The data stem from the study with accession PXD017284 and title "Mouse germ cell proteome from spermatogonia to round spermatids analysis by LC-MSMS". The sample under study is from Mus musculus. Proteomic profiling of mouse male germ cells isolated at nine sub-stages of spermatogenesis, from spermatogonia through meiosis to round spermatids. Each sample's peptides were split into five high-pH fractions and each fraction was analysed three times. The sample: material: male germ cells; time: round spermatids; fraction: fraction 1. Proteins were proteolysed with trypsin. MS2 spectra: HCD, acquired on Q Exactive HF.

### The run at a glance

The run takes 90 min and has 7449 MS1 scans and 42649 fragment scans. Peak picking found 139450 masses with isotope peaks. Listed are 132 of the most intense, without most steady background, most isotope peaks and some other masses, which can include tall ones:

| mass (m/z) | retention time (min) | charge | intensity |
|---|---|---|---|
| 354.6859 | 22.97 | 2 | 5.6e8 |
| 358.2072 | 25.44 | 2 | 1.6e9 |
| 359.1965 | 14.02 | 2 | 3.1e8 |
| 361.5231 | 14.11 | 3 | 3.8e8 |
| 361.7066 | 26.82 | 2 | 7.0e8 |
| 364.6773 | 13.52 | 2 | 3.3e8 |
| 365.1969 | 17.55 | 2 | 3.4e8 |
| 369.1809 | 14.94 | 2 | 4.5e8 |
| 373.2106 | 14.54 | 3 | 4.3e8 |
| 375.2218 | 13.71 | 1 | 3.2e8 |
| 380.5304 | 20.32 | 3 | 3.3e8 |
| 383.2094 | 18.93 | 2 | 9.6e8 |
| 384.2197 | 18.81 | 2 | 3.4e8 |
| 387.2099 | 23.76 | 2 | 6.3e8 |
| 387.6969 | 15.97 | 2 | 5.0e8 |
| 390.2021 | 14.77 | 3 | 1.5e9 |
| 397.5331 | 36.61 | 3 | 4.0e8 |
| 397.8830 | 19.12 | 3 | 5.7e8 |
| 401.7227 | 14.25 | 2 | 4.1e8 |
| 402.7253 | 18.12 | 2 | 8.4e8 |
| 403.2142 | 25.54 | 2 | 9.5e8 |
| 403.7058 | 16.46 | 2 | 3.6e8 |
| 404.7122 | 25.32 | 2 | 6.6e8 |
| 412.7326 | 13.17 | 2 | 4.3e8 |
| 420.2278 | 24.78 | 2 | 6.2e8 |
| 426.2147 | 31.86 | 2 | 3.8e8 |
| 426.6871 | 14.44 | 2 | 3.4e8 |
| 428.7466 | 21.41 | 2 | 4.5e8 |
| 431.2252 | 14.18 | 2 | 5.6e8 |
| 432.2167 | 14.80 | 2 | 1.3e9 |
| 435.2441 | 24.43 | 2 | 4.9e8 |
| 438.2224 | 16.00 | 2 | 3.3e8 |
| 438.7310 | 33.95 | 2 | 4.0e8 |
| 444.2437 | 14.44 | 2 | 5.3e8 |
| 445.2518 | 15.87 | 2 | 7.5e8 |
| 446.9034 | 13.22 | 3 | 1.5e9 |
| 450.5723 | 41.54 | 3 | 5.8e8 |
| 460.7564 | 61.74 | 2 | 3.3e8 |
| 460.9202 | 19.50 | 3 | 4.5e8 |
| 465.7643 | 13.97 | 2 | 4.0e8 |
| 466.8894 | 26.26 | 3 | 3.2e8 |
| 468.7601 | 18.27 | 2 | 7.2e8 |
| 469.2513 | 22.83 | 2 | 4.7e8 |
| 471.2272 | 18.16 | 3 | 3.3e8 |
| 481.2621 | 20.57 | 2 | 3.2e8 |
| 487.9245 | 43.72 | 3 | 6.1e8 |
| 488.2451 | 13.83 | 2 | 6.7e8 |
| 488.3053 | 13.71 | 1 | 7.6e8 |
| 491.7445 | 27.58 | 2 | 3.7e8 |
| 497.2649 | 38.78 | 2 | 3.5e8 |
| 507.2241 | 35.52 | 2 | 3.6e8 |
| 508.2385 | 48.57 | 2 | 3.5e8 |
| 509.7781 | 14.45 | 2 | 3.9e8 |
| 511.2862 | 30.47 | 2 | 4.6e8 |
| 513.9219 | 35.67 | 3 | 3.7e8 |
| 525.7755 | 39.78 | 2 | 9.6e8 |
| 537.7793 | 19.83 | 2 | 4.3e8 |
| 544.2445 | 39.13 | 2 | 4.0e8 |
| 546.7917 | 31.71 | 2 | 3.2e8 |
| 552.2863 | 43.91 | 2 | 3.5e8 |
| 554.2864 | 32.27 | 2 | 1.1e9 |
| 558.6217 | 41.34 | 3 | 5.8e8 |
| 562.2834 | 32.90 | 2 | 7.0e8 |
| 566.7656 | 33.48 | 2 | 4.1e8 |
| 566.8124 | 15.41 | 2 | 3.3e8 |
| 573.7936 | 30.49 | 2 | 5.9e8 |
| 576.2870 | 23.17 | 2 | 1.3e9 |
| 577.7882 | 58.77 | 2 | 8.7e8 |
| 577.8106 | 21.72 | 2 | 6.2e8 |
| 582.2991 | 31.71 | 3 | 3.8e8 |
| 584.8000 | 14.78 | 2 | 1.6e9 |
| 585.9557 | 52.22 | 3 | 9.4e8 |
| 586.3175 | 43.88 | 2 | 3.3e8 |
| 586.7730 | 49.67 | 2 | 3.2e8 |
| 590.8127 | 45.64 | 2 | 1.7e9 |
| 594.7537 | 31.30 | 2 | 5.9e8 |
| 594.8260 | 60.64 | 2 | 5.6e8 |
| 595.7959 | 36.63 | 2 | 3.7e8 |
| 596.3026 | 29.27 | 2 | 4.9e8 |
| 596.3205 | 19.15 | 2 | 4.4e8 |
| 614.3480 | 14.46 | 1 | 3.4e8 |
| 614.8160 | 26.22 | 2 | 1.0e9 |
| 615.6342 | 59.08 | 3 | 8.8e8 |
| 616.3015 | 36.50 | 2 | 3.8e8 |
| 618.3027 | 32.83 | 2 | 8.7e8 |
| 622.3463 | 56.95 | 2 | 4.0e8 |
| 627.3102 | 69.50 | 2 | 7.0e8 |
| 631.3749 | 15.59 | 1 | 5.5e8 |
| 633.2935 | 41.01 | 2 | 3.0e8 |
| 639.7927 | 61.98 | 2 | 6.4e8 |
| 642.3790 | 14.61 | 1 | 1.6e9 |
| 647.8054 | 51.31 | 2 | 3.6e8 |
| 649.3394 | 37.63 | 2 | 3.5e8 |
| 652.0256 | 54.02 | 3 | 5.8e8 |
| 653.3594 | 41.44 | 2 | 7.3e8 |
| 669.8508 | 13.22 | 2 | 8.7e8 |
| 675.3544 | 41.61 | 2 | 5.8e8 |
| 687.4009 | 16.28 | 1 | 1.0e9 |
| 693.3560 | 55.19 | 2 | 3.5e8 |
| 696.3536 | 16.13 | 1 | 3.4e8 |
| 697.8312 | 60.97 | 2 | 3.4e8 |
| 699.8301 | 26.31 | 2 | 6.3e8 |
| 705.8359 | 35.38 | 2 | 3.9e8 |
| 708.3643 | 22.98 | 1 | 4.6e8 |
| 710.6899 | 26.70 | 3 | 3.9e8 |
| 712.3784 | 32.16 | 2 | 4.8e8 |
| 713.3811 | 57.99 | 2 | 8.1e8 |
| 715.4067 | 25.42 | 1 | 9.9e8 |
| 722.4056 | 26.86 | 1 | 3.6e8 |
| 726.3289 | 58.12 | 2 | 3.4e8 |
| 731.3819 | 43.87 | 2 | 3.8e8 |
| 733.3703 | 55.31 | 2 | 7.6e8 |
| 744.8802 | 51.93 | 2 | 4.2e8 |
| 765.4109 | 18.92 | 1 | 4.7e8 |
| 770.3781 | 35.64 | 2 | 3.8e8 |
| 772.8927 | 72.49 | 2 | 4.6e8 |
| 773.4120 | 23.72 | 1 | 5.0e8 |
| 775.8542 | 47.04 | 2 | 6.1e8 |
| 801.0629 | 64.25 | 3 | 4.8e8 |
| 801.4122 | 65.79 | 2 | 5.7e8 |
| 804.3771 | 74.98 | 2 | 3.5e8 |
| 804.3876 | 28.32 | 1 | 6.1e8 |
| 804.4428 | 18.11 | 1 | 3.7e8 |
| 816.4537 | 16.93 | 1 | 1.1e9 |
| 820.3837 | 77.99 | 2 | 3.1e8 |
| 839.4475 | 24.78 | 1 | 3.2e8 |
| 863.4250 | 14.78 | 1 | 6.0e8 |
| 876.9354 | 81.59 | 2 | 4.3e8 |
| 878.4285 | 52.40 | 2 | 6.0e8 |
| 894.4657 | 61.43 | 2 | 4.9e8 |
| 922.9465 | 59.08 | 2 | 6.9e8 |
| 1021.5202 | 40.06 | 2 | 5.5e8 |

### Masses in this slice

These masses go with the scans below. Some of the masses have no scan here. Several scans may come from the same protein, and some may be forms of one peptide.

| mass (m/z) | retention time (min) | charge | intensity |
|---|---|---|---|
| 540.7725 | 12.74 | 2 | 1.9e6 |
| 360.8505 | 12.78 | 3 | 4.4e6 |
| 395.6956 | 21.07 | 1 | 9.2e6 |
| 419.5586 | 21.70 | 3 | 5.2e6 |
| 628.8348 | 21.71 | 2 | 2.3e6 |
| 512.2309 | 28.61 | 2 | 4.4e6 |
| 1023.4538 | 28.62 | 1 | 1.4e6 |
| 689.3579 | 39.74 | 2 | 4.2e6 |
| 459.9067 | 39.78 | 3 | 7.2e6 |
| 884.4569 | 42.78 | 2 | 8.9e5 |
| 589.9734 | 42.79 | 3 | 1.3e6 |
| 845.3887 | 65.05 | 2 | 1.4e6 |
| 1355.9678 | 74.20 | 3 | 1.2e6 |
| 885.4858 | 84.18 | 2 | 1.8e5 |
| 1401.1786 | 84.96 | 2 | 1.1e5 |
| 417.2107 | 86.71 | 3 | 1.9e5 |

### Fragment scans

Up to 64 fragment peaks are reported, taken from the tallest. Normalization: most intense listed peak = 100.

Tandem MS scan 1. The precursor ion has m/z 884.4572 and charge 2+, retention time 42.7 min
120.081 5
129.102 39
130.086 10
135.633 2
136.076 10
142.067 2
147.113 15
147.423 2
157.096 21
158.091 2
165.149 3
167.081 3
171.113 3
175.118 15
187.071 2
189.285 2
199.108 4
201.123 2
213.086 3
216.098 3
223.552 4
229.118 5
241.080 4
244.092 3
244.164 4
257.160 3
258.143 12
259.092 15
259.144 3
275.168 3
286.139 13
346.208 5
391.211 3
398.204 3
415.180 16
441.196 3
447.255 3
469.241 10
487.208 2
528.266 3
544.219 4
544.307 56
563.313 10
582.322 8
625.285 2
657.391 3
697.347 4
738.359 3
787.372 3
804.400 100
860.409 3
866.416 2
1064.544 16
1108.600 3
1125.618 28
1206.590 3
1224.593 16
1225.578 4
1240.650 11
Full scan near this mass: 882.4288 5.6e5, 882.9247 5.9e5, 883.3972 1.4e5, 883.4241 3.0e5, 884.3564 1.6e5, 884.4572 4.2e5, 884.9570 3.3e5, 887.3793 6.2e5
Sequence: GVEELDPENKIPTAQK
Assignment confidence: 99%
Lower-ranked matches: none close
Protein: Heat shock factor-binding protein 1 (Hsbp1, Q9CQZ1)
Peak assignments:
- y1+, 147.113
- y2+, 275.168
- y3+, 346.208
- y4+, 447.255
- y5+, 544.307
- y6+, 657.391
- y10+, 1125.618
- y10++, 563.313
- y11+, 1240.650
- b2+, 157.096
- b3+, 286.139
- b4+, 415.180
- b5+, 528.266
- y1-NH3+, 130.086
- y2-H2O+, 257.160
- y10-NH3+, 1108.600
- b6-H2O+, 625.285
- b11-H2O+, 1206.590
- a2+, 129.102
- a3+, 258.143
- internal PT-CO, 171.113
- internal PT, 199.108
- internal VE-CO, 201.123
- internal DP, 213.086
- internal EN-CO, 216.098
- internal VE, 229.118
- internal EE-H2O, 241.080
- internal EN, 244.092
- internal EE, 259.092
- internal PTAQ, 398.204
- internal PENK, 469.241
- internal PENKI, 582.322

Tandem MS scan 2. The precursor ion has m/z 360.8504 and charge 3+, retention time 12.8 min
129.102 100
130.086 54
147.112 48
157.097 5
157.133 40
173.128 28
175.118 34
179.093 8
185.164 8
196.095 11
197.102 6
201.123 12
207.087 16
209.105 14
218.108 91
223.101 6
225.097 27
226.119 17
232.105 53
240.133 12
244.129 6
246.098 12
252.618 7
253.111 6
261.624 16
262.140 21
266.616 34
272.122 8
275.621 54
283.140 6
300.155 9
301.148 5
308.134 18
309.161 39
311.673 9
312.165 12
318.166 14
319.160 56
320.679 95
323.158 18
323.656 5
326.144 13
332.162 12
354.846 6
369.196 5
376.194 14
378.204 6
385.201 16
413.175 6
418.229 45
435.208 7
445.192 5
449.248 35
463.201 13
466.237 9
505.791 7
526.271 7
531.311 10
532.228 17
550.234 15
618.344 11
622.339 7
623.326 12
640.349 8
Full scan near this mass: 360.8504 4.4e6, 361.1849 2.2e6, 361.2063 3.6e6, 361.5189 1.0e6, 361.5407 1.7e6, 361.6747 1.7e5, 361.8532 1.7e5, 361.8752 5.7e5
Sequence: HSTHSLVGDK
Assignment confidence: 99%
Lower-ranked matches: none close
Protein: Threonine synthase-like 1 (Thnsl1, Q8BH55)
Peak assignments:
- y1+, 147.112
- y2+, 262.140
- y3+, 319.160
- y4+, 418.229
- y5+, 531.311
- y6+, 618.344
- y7++, 378.204
- b2+, 225.097
- b3+, 326.144
- b4+, 463.201
- b4++, 232.105
- b5+, 550.234
- b5++, 275.621
- b6++, 332.162
- y1-H2O+, 129.102
- y1-NH3+, 130.086
- y2-H2O+, 244.129
- y3-H2O+, 301.148
- y7-H2O++, 369.196
- b2-H2O+, 207.087
- b3-H2O+, 308.134
- b4-H2O+, 445.192
- b4-H2O++, 223.101
- b5-H2O+, 532.228
- b5-H2O++, 266.616
- b6-H2O++, 323.158
- a2+, 197.102
- a4+, 435.208
- prec-H2O+++, 354.846
- internal VG, 157.097
- internal SL-CO, 173.128
- internal SL, 201.123
- internal VGD, 272.122
- internal STHS, 413.175

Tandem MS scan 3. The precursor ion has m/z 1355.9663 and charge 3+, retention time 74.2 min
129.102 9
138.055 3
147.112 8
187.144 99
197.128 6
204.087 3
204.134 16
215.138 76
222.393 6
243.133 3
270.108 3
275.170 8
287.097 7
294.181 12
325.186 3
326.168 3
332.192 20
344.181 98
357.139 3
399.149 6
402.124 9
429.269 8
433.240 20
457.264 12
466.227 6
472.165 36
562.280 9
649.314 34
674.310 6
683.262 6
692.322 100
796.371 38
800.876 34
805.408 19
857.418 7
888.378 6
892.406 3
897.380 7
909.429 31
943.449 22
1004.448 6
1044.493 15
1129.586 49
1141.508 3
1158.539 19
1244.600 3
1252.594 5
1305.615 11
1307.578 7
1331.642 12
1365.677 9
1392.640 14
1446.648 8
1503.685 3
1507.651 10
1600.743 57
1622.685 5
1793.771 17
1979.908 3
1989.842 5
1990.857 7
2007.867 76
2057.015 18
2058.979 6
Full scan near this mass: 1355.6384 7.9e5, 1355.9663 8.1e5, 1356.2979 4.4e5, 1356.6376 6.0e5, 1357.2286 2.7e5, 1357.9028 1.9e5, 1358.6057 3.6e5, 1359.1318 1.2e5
Sequence: no peptide assigned

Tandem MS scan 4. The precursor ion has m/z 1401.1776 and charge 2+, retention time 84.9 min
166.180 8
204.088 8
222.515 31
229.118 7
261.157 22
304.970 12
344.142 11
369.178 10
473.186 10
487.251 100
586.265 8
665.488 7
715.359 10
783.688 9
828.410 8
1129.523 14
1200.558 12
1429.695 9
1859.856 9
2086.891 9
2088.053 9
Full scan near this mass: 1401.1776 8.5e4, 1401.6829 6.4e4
Sequence: IDDLEKNIADLMTQAGVEELDPENK as its M+1 isotope
Assignment confidence: 90%
Lower-ranked matches: none close
Protein: Heat shock factor-binding protein 1 (Hsbp1, Q9CQZ1)
Peak assignments:
- y2+, 261.157
- y4+, 487.251
- y6+, 715.359
- y10+, 1129.523
- y11+, 1200.558
- y13+, 1429.695
- y17+, 1859.856
- b2+, 229.118
- b3+, 344.142
- b5+, 586.265
- b7+, 828.410
- internal DDLE, 473.186

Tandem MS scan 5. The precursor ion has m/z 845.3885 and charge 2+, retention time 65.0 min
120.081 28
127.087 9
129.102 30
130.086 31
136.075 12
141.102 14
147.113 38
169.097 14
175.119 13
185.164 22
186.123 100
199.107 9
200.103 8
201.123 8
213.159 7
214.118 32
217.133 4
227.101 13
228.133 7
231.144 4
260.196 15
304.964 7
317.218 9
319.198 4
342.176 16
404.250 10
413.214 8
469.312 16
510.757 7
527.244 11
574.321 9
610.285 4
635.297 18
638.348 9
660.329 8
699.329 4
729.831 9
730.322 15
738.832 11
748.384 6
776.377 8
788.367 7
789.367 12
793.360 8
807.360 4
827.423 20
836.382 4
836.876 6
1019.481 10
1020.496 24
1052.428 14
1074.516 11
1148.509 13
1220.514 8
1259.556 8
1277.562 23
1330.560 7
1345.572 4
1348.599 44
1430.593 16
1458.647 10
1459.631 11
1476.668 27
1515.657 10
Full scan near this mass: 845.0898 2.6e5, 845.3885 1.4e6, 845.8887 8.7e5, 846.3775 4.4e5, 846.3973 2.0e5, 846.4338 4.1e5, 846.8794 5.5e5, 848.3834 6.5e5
Sequence: no reliable match

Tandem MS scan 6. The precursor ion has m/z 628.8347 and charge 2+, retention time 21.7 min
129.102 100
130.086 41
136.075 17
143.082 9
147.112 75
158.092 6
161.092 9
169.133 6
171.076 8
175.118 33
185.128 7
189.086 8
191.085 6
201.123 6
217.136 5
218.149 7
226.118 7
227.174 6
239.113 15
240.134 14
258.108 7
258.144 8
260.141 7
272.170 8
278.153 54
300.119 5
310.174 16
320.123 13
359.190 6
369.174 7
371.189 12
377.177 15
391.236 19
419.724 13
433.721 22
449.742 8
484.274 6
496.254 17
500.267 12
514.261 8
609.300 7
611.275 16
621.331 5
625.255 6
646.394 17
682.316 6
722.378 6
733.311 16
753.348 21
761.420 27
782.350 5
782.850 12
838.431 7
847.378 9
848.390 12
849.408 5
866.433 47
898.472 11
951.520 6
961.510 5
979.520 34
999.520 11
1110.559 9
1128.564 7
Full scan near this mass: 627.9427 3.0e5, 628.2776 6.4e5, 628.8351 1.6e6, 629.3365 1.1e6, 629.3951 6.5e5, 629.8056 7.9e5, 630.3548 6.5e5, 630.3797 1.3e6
Sequence: KETHN(+0.98)AAIIMK
Assignment confidence: 99%
Lower-ranked matches: none close
Protein: Glia maturation factor beta (Gmfb, Q9CQI3)
Peak assignments:
- y1+, 147.112
- y2+, 278.153
- y3+, 391.236
- y6+, 646.394
- y7+, 761.420
- y8+, 898.472
- y8++, 449.742
- y9+, 999.520
- y9++, 500.267
- y10+, 1128.564
- b2+, 258.144
- b3+, 359.190
- b4+, 496.254
- b5+, 611.275
- b6+, 682.316
- b7+, 753.348
- b7++, 377.177
- b8+, 866.433
- b8++, 433.721
- b9+, 979.520
- b10+, 1110.559
- y1-H2O+, 129.102
- y1-NH3+, 130.086
- y2-H2O+, 260.141
- b2-H2O+, 240.134
- b8-NH3+, 849.408
- b9-H2O+, 961.510
- a9+, 951.520
- internal AA, 143.082
- internal AI, 185.128
- internal II, 227.174
- internal TH, 239.113
- internal N(+0.98)AA, 258.108
- internal N(+0.98)AAI, 371.189

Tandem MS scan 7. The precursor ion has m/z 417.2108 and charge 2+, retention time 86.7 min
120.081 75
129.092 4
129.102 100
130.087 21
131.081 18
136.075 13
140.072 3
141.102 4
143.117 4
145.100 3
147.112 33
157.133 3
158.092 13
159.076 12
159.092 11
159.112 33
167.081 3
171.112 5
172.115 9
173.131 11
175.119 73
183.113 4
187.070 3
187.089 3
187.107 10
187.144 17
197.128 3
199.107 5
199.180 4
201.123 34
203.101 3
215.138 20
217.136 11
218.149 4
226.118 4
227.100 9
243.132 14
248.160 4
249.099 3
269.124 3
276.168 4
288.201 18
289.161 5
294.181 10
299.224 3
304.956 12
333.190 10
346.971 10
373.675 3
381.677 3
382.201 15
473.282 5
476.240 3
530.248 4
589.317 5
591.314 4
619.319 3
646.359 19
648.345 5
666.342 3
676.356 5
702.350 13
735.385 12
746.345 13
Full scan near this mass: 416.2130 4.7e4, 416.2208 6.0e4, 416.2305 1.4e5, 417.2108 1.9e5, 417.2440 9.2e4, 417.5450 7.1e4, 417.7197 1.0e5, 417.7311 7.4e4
Sequence: none found

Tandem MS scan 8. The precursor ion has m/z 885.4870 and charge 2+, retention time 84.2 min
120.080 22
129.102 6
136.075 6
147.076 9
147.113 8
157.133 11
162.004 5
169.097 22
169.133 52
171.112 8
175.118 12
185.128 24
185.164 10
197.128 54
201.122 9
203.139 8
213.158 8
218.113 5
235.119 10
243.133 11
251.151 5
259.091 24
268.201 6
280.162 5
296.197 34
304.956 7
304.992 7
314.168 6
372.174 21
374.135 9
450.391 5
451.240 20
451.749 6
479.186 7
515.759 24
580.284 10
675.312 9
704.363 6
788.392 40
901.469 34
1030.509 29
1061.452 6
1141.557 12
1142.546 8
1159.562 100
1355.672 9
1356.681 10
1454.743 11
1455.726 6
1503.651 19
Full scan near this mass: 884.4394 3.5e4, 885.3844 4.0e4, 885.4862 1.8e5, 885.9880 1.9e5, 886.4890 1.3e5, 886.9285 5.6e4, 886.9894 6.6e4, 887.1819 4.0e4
Sequence: HPDEPVLLEEPVVLAL
Assignment confidence: 99%
Lower-ranked matches: none close
Protein: Aldo-keto reductase family 1 member A1 (Akr1a1, Q9JII6)
Peak assignments:
- y2+, 203.139
- b2+, 235.119
- b4+, 479.186
- b6+, 675.312
- b7+, 788.392
- b8+, 901.469
- b8++, 451.240
- b9+, 1030.509
- b9++, 515.759
- b10+, 1159.562
- b10++, 580.284
- b12+, 1355.672
- b13+, 1454.743
- y2-H2O+, 185.128
- b10-H2O+, 1141.557
- internal PV-CO, 169.133
- internal VL-CO, 185.164
- internal PV, 197.128
- internal VL, 213.158
- internal LE, 243.133
- internal EE, 259.091
- internal PVV, 296.197
- internal LEE, 372.174
- b12+ iso1, 1356.681

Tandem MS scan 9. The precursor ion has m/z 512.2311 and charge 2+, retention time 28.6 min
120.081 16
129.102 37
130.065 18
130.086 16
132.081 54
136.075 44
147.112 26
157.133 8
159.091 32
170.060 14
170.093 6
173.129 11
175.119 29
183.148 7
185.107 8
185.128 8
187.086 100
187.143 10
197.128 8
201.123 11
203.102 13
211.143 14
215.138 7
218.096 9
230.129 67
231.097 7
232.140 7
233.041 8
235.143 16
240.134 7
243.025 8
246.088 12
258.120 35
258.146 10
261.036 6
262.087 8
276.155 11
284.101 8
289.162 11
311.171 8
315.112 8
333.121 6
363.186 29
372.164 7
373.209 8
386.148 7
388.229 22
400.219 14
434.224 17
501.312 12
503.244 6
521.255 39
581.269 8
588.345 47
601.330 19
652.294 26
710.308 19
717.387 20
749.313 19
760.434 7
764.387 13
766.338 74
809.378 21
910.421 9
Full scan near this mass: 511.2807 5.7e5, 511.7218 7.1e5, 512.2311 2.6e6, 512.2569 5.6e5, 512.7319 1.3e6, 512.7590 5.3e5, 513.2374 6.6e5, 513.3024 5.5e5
Sequence: AWNMSASEK
Assignment confidence: 99%
Lower-ranked matches: none close
Protein: Threonine synthase-like 1 (Thnsl1, Q8BH55)
Peak assignments:
- y1+, 147.112
- y2+, 276.155
- y3+, 363.186
- y4+, 434.224
- y5+, 521.255
- y6+, 652.294
- y7+, 766.338
- b2+, 258.120
- b3+, 372.164
- y1-H2O+, 129.102
- y1-NH3+, 130.086
- y2-H2O+, 258.146
- y5-H2O+, 503.244
- y7-NH3+, 749.313
- a2+, 230.129
- internal NMS-H2O, 315.112
- internal NMS, 333.121
- imm(W), 159.091

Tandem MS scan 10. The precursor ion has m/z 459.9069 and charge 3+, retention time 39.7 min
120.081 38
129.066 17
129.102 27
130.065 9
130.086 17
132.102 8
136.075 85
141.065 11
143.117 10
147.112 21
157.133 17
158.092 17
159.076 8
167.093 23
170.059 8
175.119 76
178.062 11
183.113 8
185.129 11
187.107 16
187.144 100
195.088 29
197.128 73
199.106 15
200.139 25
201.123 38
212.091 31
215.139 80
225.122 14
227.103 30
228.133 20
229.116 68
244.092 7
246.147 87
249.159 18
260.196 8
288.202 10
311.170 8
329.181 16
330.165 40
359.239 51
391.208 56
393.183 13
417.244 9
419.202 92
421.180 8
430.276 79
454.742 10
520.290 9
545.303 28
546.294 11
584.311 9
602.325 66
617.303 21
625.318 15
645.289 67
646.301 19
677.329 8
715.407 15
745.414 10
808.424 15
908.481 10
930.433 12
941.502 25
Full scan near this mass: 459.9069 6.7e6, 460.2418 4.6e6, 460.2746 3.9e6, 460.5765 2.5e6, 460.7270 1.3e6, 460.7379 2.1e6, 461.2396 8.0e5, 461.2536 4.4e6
Sequence: ELGHPEIGDAIAR
Assignment confidence: 99%
Lower-ranked matches: none close
Protein: Farnesyl pyrophosphate synthase (Fdps, Q920E5)
Peak assignments:
- y1+, 175.119
- y3+, 359.239
- y4+, 430.276
- y5+, 545.303
- y6+, 602.325
- y7+, 715.407
- y9+, 941.502
- y1-NH3+, 158.092
- y6-H2O+, 584.311
- b2-H2O+, 225.122
- b4-H2O+, 419.202
- b9-H2O+, 930.433
- a2+, 215.139
- internal GDA, 244.092
- internal GHPE, 421.180

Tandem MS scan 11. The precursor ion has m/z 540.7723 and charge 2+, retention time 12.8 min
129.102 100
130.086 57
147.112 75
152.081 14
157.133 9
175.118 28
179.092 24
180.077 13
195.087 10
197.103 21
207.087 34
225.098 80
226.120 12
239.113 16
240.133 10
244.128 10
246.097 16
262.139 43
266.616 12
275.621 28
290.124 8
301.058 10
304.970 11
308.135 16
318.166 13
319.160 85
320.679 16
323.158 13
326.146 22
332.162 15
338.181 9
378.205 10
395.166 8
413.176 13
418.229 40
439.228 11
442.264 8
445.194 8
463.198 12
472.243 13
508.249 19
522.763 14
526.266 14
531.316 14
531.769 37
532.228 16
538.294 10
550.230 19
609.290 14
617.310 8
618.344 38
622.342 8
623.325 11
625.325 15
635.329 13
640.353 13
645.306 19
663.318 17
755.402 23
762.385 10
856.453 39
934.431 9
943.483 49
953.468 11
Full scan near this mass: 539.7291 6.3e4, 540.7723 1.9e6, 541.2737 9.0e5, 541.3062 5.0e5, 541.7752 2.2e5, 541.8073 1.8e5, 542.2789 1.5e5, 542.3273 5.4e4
The same neutral mass as scan 2, at another charge and at about the same time. The peaks in common include that scan's b6++, y1+, y2+, y3+, y4+, y5+, y6+ and y7++.
Sequence: HSTHSLVGDK
Assignment confidence: 99%
Lower-ranked matches: none close
Protein: Threonine synthase-like 1 (Thnsl1, Q8BH55)
Peak assignments:
- y1+, 147.112
- y2+, 262.139
- y3+, 319.160
- y4+, 418.229
- y5+, 531.316
- y6+, 618.344
- y7+, 755.402
- y7++, 378.205
- y8+, 856.453
- y9+, 943.483
- y9++, 472.243
- b2+, 225.098
- b3+, 326.146
- b4+, 463.198
- b5+, 550.230
- b5++, 275.621
- b6+, 663.318
- b6++, 332.162
- b7+, 762.385
- b9+, 934.431
- y1-H2O+, 129.102
- y1-NH3+, 130.086
- y2-H2O+, 244.128
- b2-H2O+, 207.087
- b3-H2O+, 308.135
- b4-H2O+, 445.194
- b5-H2O+, 532.228
- b5-H2O++, 266.616
- b6-H2O+, 645.306
- b6-H2O++, 323.158
- a2+, 197.103
- prec-H2O++, 531.769
- internal TH, 239.113
- internal HSL, 338.181
- internal STHS, 413.176
- internal THSL, 439.228

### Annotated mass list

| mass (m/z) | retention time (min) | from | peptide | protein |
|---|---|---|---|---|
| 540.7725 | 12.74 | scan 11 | HSTHSLVGDK | Thnsl1 |
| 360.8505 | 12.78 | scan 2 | HSTHSLVGDK | Thnsl1 |
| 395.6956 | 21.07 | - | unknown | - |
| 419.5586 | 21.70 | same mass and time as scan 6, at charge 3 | KETHN(+0.98)AAIIMK | Gmfb |
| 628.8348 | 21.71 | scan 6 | KETHN(+0.98)AAIIMK | Gmfb |
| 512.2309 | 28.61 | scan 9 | AWNMSASEK | Thnsl1 |
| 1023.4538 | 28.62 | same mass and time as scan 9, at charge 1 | AWNMSASEK | Thnsl1 |
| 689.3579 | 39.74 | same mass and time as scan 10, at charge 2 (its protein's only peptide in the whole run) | ELGHPEIGDAIAR | Fdps (rests on one peptide) |
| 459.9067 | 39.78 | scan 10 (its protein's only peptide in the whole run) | ELGHPEIGDAIAR | Fdps (rests on one peptide) |
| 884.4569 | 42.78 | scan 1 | GVEELDPENKIPTAQK | Hsbp1 |
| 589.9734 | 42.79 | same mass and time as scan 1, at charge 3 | GVEELDPENKIPTAQK | Hsbp1 |
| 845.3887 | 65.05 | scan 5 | unknown | - |
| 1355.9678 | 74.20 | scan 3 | unknown | - |
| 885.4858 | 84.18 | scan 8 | HPDEPVLLEEPVVLAL | Akr1a1 |
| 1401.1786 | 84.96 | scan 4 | IDDLEKNIADLMTQAGVEELDPENK as its M+1 isotope | Hsbp1 |
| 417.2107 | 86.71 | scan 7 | unknown | - |

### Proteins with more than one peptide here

- Scans 1 and 4: 2 peptides of Heat shock factor-binding protein 1 (Hsbp1, Q9CQZ1). These scans cover residues 45-75 of its 76 residues.
- Scans 2, 9 and 11: 2 peptides of Threonine synthase-like 1 (Thnsl1, Q8BH55). These scans cover residues 47-56 and 94-102 of its 747 residues.